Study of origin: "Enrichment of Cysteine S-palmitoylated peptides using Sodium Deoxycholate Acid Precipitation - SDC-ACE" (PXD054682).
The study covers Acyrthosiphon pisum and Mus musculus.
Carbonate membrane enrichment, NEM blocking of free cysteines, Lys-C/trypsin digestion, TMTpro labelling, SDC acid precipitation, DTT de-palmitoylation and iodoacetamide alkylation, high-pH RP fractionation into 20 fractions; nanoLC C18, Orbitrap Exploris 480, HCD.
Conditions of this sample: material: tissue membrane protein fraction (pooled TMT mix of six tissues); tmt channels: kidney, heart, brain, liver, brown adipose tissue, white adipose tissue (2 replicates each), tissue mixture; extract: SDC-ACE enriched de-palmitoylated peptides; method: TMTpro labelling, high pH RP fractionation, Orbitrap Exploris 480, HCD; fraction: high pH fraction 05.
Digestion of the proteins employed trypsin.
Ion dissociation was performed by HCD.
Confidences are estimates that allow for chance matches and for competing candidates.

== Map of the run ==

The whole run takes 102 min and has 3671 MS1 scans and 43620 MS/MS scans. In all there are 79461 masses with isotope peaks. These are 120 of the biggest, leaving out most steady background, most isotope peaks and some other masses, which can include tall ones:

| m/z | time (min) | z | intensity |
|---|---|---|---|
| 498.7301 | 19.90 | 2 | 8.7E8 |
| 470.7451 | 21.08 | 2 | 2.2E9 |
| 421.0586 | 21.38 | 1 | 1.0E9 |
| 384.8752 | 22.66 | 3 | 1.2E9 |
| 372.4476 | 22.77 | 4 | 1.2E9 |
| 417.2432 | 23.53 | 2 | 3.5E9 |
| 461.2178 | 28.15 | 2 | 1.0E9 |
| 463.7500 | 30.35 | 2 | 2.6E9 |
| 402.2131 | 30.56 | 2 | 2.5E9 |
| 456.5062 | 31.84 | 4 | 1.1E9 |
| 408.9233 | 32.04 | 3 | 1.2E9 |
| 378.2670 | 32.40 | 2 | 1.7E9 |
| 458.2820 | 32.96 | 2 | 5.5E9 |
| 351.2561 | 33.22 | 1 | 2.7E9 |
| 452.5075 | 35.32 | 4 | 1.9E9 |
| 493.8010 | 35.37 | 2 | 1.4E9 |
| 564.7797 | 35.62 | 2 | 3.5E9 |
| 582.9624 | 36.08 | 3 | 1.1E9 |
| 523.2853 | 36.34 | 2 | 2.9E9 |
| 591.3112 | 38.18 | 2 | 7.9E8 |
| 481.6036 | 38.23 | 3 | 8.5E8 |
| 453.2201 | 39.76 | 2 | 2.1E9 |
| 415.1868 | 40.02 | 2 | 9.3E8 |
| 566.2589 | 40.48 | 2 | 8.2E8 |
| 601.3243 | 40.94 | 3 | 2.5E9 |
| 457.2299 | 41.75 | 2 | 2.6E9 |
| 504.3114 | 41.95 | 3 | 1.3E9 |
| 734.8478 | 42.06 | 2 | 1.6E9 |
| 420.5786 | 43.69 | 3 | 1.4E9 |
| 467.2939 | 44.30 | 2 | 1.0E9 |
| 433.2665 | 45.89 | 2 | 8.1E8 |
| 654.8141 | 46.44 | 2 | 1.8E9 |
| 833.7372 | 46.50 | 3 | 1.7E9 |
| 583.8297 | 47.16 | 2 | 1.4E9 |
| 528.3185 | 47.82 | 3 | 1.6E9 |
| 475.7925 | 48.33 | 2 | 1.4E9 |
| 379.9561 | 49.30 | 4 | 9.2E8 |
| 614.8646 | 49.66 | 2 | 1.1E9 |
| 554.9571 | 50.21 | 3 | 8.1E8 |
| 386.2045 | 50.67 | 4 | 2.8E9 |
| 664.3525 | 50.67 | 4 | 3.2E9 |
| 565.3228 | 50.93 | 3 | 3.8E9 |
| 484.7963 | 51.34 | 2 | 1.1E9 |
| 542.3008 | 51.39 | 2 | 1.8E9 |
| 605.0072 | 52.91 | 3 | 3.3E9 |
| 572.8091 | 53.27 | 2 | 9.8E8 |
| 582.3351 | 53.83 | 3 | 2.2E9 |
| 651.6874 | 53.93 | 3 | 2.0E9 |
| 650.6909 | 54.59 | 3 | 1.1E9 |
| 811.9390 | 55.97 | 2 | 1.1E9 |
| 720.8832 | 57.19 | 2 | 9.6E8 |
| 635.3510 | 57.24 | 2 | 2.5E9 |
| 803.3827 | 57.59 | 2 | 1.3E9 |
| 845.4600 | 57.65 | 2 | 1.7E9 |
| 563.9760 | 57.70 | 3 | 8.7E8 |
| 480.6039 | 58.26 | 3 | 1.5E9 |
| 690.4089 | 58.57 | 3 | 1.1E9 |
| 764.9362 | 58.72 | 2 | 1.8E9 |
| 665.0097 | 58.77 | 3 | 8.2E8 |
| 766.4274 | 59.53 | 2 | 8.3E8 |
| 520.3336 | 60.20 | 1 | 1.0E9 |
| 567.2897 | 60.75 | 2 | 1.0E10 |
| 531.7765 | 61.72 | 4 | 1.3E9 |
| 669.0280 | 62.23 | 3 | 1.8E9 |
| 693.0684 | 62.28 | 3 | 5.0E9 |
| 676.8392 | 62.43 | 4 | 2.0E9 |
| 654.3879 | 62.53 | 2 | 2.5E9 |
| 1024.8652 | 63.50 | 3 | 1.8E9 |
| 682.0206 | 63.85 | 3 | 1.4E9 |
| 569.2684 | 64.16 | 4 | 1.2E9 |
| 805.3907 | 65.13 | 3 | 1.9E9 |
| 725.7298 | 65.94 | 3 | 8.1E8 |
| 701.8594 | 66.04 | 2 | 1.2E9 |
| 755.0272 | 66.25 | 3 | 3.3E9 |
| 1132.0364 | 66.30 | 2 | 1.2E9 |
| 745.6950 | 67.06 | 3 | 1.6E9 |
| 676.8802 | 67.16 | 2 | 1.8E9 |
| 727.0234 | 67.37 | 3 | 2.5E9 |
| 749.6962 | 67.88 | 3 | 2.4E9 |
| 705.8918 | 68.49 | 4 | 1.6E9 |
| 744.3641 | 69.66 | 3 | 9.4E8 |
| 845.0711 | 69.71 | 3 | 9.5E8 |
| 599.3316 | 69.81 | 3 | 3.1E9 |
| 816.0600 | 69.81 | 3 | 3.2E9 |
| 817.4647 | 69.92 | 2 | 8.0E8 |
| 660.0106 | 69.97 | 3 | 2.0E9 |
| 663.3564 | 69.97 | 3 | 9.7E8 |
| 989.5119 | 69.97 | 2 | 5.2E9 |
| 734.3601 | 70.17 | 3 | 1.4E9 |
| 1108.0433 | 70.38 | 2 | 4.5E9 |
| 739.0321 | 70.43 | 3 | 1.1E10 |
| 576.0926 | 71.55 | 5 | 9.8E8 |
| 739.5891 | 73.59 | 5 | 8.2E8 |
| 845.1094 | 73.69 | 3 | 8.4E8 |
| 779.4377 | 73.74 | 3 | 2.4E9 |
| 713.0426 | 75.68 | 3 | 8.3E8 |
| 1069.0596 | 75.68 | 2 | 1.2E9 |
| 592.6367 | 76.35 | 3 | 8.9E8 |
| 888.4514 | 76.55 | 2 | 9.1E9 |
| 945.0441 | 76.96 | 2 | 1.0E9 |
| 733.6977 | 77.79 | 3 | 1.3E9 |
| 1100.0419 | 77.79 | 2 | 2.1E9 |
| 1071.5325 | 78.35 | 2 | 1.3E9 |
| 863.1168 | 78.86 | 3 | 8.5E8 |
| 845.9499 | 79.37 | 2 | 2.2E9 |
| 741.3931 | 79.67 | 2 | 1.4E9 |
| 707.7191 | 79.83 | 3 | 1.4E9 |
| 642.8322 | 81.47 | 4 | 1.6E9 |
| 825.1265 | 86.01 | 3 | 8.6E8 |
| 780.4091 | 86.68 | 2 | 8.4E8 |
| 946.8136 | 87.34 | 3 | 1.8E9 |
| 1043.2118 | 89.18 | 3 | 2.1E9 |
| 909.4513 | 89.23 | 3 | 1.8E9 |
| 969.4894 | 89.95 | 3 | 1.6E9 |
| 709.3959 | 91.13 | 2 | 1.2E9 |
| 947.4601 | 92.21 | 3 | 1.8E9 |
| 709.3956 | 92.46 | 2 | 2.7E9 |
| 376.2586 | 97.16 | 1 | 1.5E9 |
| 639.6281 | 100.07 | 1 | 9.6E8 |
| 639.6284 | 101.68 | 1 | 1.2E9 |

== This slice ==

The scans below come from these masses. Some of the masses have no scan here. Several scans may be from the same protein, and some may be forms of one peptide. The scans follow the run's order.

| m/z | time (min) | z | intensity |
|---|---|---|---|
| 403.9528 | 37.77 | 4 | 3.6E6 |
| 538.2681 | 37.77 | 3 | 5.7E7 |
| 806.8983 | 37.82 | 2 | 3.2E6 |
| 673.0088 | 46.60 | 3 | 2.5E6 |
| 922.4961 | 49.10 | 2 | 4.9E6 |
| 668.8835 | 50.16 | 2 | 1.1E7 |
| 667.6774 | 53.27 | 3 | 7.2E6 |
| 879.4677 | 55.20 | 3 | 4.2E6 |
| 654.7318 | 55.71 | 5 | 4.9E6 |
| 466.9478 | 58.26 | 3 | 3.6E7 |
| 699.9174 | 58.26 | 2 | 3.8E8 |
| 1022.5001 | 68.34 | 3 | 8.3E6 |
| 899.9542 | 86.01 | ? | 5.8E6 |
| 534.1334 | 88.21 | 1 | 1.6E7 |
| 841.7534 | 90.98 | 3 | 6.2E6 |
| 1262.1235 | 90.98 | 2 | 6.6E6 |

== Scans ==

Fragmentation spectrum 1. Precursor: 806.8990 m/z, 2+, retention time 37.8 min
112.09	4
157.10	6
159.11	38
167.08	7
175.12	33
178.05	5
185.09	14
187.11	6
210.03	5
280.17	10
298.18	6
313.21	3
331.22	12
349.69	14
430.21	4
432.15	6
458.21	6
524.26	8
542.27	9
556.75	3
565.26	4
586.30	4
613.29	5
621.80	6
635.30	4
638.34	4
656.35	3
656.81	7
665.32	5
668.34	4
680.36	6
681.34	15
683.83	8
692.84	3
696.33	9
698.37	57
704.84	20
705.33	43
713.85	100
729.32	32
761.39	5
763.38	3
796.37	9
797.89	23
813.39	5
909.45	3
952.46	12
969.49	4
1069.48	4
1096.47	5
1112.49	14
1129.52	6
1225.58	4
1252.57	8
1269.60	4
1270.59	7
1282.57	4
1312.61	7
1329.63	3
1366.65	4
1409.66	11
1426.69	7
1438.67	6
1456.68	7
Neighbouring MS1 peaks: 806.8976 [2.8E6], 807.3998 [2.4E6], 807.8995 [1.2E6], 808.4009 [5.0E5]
Likeliest peptide: SVPSLC(+57.02)GVDHTERR (99%)
Protein: Protein kinase C gamma type (Prkcg, P63318)
Peak labels: y1 +R 175.12, y2 +R 331.22, y5 +HTE 698.37, y6 +D 813.39, y8 +GV 969.49, y9 +C(+57.02) 1129.52, y9^2 565.26, y10^2 +L 621.80, y11 +S 1329.63, y11^2 665.32, y12 +P 1426.69, y12^2 713.85, y13^2 +V 763.38, b2 +SV 187.11, b12 1282.57, b13 +R 1438.67, y2-H2O 313.21, y5-H2O 680.36, y5-NH3 681.34, y6-NH3 796.37, y8-NH3 952.46, y9-NH3 1112.49, y9-NH3^2 556.75, y10-NH3 1225.58, y10-NH3^2 613.29, y11-NH3 1312.61, y11-NH3^2 656.81, y12-NH3 1409.66, y12-H2O^2 704.84, y12-NH3^2 705.33, a2 159.11, p-H2O^2 797.89, internal-GV 157.10, internal-PS-H2O 167.08, internal-PS 185.09, internal-PSL-H2O 280.17, internal-PSL 298.18, internal-LC(+57.02)GV 430.21, internal-C(+57.02)GVD 432.15, internal-PSLC(+57.02) 458.21, internal-HTER 524.26, Imm-R-NH3 112.09

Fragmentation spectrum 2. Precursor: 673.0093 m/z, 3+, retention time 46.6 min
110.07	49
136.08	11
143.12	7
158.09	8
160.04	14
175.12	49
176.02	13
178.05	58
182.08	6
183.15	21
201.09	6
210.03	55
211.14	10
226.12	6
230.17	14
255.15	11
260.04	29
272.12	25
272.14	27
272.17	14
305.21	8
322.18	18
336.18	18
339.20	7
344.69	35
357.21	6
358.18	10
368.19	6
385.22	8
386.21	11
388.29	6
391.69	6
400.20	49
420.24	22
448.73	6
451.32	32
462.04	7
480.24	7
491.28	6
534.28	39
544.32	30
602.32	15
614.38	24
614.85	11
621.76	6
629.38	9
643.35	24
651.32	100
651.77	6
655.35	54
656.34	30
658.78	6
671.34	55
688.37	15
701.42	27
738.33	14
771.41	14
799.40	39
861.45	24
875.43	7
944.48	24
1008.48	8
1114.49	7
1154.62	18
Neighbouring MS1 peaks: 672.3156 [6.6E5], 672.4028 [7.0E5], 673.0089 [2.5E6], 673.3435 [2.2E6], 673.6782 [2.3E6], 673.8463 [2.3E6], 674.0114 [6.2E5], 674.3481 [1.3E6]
Likeliest peptide: (+304.21)-DNHQPIM(+15.99)C(+57.02)SYK(+304.21) (99%)
Protein: Cytoplasmic phosphatidylinositol transfer protein 1 (Pitpnc1, Q8K4R4)
Peak labels: y1 +K(+304.21) 451.32, y2 +Y 614.38, y3 +S 701.42, y4 +C(+57.02) 861.45, y5 +M(+15.99) 1008.48, b1 +(+304.21)-D 420.24, b2 +N 534.28, b3 +H 671.34, b3^2 336.18, b4 +Q 799.40, b4^2 400.20, b5^2 +P 448.73, y5-CH4SO 944.48, y7-CH4SO 1154.62, b4-NH3^2 391.69, a3 643.35, a4 771.41, internal-QPI 339.20, internal-PIM(+15.99) 358.18, Imm-H 110.07, Imm-Y 136.08, whole tag 305.21

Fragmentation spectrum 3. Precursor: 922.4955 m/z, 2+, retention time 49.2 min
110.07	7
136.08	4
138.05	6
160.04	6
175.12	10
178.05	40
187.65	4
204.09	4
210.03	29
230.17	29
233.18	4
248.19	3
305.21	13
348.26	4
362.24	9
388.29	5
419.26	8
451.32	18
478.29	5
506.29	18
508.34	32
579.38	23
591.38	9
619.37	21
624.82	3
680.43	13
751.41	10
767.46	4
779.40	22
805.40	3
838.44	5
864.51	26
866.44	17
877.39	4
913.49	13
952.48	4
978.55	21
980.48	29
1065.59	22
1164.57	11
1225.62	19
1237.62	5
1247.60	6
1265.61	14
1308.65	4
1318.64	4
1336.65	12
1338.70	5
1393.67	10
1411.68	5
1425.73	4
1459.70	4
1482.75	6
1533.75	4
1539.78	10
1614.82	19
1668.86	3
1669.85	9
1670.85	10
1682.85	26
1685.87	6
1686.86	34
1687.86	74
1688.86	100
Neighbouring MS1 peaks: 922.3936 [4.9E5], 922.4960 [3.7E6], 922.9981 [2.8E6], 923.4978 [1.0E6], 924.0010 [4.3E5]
Likeliest peptide: (+304.21)-GGSLC(+57.02)SGGPSTAGK(+304.21) (99%)
Protein: E3 ubiquitin-protein ligase UBR3 (Ubr3, Q5U430)
Peak labels: y1 +K(+304.21) 451.32, y2 +G 508.34, y3 +A 579.38, y4 +T 680.43, y5 +S 767.46, y6 +P 864.51, y8 +GG 978.55, y9 +S 1065.59, y10 +C(+57.02) 1225.62, y11 +L 1338.70, y12 +S 1425.73, y13 +G 1482.75, b1 +(+304.21)-G 362.24, b2 +G 419.26, b3 +S 506.29, b4 +L 619.37, b5 +C(+57.02) 779.40, b6 +S 866.44, b8 +GG 980.48, b10 +PS 1164.57, b11 +T 1265.61, b12 +A 1336.65, b13 +G 1393.67, b11-H2O 1247.60, b12-H2O 1318.64, a3 478.29, a4 591.38, a5 751.41, a6 838.44, a8 952.48, a11 1237.62, a12 1308.65, p-H2O^2 913.49, whole tag 305.21

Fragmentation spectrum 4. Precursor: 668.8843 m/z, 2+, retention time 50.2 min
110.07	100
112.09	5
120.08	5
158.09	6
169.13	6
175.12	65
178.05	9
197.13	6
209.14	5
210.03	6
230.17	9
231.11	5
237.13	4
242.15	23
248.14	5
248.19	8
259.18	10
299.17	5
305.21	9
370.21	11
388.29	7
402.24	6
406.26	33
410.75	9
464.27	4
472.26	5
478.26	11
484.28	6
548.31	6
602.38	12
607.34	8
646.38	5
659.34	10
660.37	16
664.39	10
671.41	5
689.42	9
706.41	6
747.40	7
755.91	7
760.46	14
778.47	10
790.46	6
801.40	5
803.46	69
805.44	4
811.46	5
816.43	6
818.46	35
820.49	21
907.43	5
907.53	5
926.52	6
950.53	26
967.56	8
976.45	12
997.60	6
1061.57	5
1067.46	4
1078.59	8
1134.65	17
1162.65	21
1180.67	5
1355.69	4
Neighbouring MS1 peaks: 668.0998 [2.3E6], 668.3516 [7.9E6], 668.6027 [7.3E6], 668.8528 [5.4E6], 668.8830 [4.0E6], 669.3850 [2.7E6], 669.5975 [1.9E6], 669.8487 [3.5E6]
Likeliest peptide: AGLQFPVGRVHR (80%)
Protein: Histone H2A type 1-B (H2ac4, C0HKE1) (or a close relative), if the peptide is right
Peak labels: y1 +R 175.12, y7 820.49, y7^2 410.75, y8 +F 967.56, y8^2 484.28, y9^2 +Q 548.31, b3 +AGL 242.15, b4 +Q 370.21, b9 926.52, b11 +VH 1162.65, y1-NH3 158.09, y5-NH3 607.34, y6-NH3 706.41, y7-NH3 803.46, y7-NH3^2 402.24, y8-NH3 950.53, y9-NH3 1078.59, a11 1134.65, p-NH3^2 660.37, internal-PV-CO 169.13, internal-PV 197.13, internal-VH-CO 209.14, internal-VH 237.13, internal-GLQ 299.17, internal-QFPV 472.26, internal-PVGRVH 646.38, Imm-H 110.07, Imm-R-NH3 112.09, Imm-F 120.08

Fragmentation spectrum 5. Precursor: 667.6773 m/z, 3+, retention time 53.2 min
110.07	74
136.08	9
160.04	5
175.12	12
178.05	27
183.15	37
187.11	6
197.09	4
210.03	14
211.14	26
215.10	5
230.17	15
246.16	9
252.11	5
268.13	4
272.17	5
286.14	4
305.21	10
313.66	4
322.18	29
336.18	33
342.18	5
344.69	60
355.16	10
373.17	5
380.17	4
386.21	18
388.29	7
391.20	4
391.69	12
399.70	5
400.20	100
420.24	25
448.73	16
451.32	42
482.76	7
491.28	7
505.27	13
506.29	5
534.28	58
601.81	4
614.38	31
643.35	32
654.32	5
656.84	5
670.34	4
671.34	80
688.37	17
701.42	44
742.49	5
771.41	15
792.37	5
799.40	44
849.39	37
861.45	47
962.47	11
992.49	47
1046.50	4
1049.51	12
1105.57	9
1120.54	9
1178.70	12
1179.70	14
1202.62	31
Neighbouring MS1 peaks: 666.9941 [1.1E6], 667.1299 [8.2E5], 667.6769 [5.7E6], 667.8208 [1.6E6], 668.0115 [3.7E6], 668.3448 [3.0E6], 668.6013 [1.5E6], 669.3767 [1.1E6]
Compared with scan 2, this peptide measures about 16.00 Da lighter. The peaks in common include that scan's b3^2, b4, b4^2, b5^2, y1, y2, y3 and y4. Moved by the same mass: scan 2's y5 to 992.49.
Likeliest peptide: (+304.21)-DNHQPIMC(+57.02)SYK(+304.21) (99%)
Protein: Cytoplasmic phosphatidylinositol transfer protein 1 (Pitpnc1, Q8K4R4)
Peak labels: y1 +K(+304.21) 451.32, y2 +Y 614.38, y3 +S 701.42, y4 +C(+57.02) 861.45, y5 +M 992.49, y6 +I 1105.57, y7 +P 1202.62, y7^2 601.81, b1 +(+304.21)-D 420.24, b2 +N 534.28, b3 +H 671.34, b3^2 336.18, b4 +Q 799.40, b4^2 400.20, b5^2 +P 448.73, b6^2 +I 505.27, y8-H2O^2 656.84, b3-NH3 654.32, b4-H2O^2 391.20, b4-NH3^2 391.69, a2 506.29, a3 643.35, a4 771.41, internal-PI-CO 183.15, internal-PI 211.14, internal-NH 252.11, internal-PIM 342.18, internal-NHQ 380.17, Imm-H 110.07, Imm-Y 136.08, whole tag 305.21

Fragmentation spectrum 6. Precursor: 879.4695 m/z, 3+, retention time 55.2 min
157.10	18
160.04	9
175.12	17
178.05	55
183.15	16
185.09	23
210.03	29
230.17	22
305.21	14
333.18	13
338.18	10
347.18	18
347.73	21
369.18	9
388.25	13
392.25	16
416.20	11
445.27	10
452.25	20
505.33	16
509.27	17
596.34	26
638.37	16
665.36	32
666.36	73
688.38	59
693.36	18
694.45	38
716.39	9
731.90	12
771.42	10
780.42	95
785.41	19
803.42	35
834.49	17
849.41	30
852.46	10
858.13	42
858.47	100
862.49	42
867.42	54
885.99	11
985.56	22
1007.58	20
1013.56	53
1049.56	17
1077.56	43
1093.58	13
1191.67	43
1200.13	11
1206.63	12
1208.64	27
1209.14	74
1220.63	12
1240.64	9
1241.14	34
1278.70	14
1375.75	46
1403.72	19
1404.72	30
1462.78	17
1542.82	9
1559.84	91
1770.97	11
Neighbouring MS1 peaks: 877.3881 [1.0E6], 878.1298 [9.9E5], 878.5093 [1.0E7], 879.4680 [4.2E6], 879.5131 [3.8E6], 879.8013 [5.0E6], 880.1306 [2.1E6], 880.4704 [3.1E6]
Likeliest peptide: (+304.21)-M(+15.99)GPSSSPIPSPSPSPTDSK(+304.21)R (99%)
Protein: Protein kinase C gamma type (Prkcg, P63318)
Peak labels: y1 +R 175.12, y3 +SK(+304.21) 694.45, y3^2 347.73, y6 +PTD 1007.58, y8 +PS 1191.67, y8^2 596.34, y9 +S 1278.70, y10 +P 1375.75, y10^2 688.38, y11 +S 1462.78, y11^2 731.90, y12 +P 1559.84, y12^2 780.42, b1 +(+304.21)-M(+15.99) 452.25, b2 +G 509.27, b4 +PS 693.36, b6 +SS 867.42, b8 +PI 1077.56, y12-NH3 1542.82, y12-H2O^2 771.42, b2-CH4SO 445.27, b5-CH4SO 716.39, b6-CH4SO 803.42, b6-H2O 849.41, b8-CH4SO 1013.56, a4 665.36, a8 1049.56, p-CH4SO^3 858.13, internal-PSPS 369.18, whole tag 305.21, p-CH4SO^3+i 858.47

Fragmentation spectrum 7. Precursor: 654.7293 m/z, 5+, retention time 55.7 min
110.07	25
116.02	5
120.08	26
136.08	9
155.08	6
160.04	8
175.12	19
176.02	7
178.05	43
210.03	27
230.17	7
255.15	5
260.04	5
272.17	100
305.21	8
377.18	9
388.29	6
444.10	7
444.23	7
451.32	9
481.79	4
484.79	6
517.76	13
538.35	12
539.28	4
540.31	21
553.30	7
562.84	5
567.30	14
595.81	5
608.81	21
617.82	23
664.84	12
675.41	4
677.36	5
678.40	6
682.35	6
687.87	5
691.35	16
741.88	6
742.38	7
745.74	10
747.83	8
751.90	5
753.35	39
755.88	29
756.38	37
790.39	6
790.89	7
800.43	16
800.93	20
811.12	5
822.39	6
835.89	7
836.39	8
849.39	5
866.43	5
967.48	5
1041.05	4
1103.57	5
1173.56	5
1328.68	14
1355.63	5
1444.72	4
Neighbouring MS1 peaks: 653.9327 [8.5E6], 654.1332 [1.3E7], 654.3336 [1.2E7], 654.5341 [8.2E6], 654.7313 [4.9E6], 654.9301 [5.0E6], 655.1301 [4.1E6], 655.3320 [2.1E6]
Likeliest peptide: (+304.21)-RC(+57.02)HEFVTFEC(+57.02)PGAGK(+304.21)GPQTDDPR (99%)
Protein: Protein kinase C gamma type (Prkcg, P63318)
Peak labels: y1 +R 175.12, y2 +P 272.17, y10^2 687.87, y12^2 +GA 751.90, y13^2 +P 800.43, b4^2 444.23, b5^2 +F 517.76, b6^2 +V 567.30, b7^2 +T 617.82, b8^2 +F 691.35, b9^2 +E 755.88, b10^2 +C(+57.02) 835.89, y2-NH3 255.15, b7-H2O^2 608.81, b8-H2O^2 682.35, internal-PG 155.08, Imm-H 110.07, Imm-F 120.08, whole tag 305.21, b9^2+i 756.38, y13^2+i 800.93, b10^2+i 836.39

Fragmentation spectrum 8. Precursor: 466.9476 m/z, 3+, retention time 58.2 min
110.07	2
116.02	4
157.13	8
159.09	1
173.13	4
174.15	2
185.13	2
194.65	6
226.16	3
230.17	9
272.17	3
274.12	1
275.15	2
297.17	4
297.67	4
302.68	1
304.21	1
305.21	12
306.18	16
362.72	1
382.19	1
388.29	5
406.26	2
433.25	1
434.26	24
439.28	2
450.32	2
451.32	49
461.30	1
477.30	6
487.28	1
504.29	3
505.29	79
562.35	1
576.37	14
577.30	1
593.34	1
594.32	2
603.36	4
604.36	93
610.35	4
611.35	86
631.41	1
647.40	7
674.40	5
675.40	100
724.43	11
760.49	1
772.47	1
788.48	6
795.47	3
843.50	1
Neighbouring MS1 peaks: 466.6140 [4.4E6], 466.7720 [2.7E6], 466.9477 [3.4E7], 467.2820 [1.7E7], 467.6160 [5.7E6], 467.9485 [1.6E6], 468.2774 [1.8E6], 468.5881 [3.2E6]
Likeliest peptide: (+304.21)-EAVAIC(+57.02)K(+304.21) (98%)
Protein: Protein kinase C gamma type (Prkcg, P63318) (or a close relative)
Peak labels: y1 +K(+304.21) 451.32, y1^2 226.16, y2 +C(+57.02) 611.35, y2^2 306.18, y3 +I 724.43, y3^2 362.72, y4 +A 795.47, b1 +(+304.21)-E 434.26, b2 +A 505.29, b3 +V 604.36, b4 +A 675.40, b5 +I 788.48, y2-H2O 593.34, y2-NH3 594.32, y2-NH3^2 297.67, b2-H2O 487.28, a1 406.26, a2 477.30, a3 576.37, a4 647.40, a5 760.49, internal-AI-CO 157.13, internal-AI 185.13, internal-IC(+57.02) 274.12, whole tag 305.21

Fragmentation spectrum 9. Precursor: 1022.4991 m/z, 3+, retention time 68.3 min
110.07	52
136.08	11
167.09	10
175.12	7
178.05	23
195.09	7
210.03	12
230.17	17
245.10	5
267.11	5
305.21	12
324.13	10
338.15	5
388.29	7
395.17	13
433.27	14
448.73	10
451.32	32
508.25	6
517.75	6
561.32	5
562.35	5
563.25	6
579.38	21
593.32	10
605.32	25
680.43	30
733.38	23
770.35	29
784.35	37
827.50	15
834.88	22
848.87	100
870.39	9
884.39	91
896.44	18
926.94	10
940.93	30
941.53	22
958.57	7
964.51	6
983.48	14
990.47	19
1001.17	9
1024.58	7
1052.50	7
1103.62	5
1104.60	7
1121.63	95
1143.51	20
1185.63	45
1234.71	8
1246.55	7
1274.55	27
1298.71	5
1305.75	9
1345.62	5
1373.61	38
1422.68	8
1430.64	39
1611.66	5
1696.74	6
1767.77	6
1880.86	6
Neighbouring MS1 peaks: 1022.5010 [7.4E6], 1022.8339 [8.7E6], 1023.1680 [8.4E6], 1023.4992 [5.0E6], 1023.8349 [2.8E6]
Likeliest peptide: (+304.21)-QGDQYSC(+57.02)MVGHEALPM(+15.99)NFTQK(+304.21) (99%)
Protein: Ig alpha chain C region (P01878)
Peak labels: y1 +K(+304.21) 451.32, y2 +Q 579.38, y3 +T 680.43, y4 +F 827.50, y5 +N 941.53, y7 +PM(+15.99) 1185.63, y7^2 593.32, y8 +L 1298.71, b1 +(+304.21)-Q 433.27, b3 +GD 605.32, b4 +Q 733.38, b5 +Y 896.44, b6 +S 983.48, b7 +C(+57.02) 1143.51, b8 +M 1274.55, b9 +V 1373.61, b10 +G 1430.64, b11^2 +H 784.35, b12 +E 1696.74, b12^2 848.87, b13 +A 1767.77, b13^2 884.39, b14 +L 1880.86, b14^2 940.93, y2-NH3 562.35, y6-CH4SO 1024.58, y7-CH4SO 1121.63, y7-CH4SO^2 561.32, y8-CH4SO 1234.71, y9-CH4SO 1305.75, a8 1246.55, a9 1345.62, p-CH4SO^3 1001.17, internal-GH-CO 167.09, internal-GH 195.09, internal-PM(+15.99) 245.10, internal-HE 267.11, internal-GHE 324.13, internal-HEA 338.15, internal-GHEA 395.17, Imm-H 110.07, Imm-Y 136.08, whole tag 305.21

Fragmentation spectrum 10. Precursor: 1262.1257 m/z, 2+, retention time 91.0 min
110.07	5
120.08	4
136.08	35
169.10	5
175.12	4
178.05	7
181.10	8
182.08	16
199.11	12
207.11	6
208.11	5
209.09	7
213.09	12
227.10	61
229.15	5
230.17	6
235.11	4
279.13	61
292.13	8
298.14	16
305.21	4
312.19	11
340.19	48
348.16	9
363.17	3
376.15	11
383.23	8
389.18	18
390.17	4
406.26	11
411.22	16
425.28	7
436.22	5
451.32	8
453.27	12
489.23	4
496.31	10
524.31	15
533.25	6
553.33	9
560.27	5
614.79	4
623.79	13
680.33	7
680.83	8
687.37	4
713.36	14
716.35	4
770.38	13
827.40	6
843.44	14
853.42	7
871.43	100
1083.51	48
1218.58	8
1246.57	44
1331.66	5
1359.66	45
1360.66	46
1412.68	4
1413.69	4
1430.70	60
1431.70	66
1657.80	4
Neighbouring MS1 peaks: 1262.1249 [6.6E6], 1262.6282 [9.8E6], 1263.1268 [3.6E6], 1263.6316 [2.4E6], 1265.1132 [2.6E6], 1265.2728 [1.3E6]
Likeliest peptide: (+304.21)-TFC(+57.02)GTPDYIAPEIIAYQPY (99%)
Protein: Protein kinase C gamma type (Prkcg, P63318) (or a close relative)
Peak labels: y1 +Y 182.08, y2 +P 279.13, b1 +(+304.21)-T 406.26, b2 +F 553.33, b3 +C(+57.02) 713.36, b4 +G 770.38, b5 +T 871.43, b7 +PD 1083.51, b8 +Y 1246.57, b9 +I 1359.66, b10 +A 1430.70, y3-H2O 389.18, y3-NH3 390.17, b5-H2O 853.42, b10-H2O 1412.68, a5 843.44, a8 1218.58, a9 1331.66, internal-AP 169.10, internal-TP-H2O 181.10, internal-TP 199.11, internal-AY-CO 207.11, internal-PE-H2O 209.09, internal-PD 213.09, internal-PE 227.10, internal-AY 235.11, internal-YQ 292.13, internal-APE 298.14, internal-PEI 340.19, internal-AYQ 363.17, internal-PDY 376.15, internal-IAPE 411.22, internal-PEII 453.27, internal-PDYI 489.23, internal-PEIIA 524.31, internal-PDYIA 560.27, internal-PEIIAY 687.37, Imm-F 120.08, Imm-Y 136.08, whole tag 305.21, b9+i 1360.66, b10-H2O+i 1413.69, b10+i 1431.70

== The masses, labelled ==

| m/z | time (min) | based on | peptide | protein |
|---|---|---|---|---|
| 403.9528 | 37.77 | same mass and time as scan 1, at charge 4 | SVPSLC(+57.02)GVDHTERR | Prkcg |
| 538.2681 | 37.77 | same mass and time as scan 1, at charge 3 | SVPSLC(+57.02)GVDHTERR | Prkcg |
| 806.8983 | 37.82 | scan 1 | SVPSLC(+57.02)GVDHTERR | Prkcg |
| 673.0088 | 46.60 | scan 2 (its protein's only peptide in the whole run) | (+304.21)-DNHQPIM(+15.99)C(+57.02)SYK(+304.21) | Pitpnc1 (rests on one peptide) |
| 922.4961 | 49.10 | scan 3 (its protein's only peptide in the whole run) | (+304.21)-GGSLC(+57.02)SGGPSTAGK(+304.21) | Ubr3 (rests on one peptide) |
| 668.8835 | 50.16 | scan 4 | AGLQFPVGRVHR (uncertain) | H2ac4 (or a close relative), if the peptide is right |
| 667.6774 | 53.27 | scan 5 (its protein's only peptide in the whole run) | (+304.21)-DNHQPIMC(+57.02)SYK(+304.21) | Pitpnc1 (rests on one peptide) |
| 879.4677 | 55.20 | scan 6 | (+304.21)-M(+15.99)GPSSSPIPSPSPSPTDSK(+304.21)R | Prkcg |
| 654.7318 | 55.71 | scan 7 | (+304.21)-RC(+57.02)HEFVTFEC(+57.02)PGAGK(+304.21)GPQTDDPR | Prkcg |
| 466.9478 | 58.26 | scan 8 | (+304.21)-EAVAIC(+57.02)K(+304.21) | Prkcg (or a close relative) |
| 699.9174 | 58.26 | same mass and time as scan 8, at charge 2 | (+304.21)-EAVAIC(+57.02)K(+304.21) | Prkcg (or a close relative) |
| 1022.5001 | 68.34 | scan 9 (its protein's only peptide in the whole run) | (+304.21)-QGDQYSC(+57.02)MVGHEALPM(+15.99)NFTQK(+304.21) | Ig alpha chain C region (P01878) (rests on one peptide) |
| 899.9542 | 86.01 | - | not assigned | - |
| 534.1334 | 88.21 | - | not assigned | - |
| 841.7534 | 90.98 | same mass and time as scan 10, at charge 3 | (+304.21)-TFC(+57.02)GTPDYIAPEIIAYQPY | Prkcg (or a close relative) |
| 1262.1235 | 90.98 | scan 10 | (+304.21)-TFC(+57.02)GTPDYIAPEIIAYQPY | Prkcg (or a close relative) |

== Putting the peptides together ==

- Scans 1, 6, 7, 8 and 10: 5 peptides of Protein kinase C gamma type (Prkcg, P63318). These scans cover residues 76-98, 145-158, 317-336, 514-532 and 581-587 of its 697 residues. 2 of the peptides could also come from a close relative.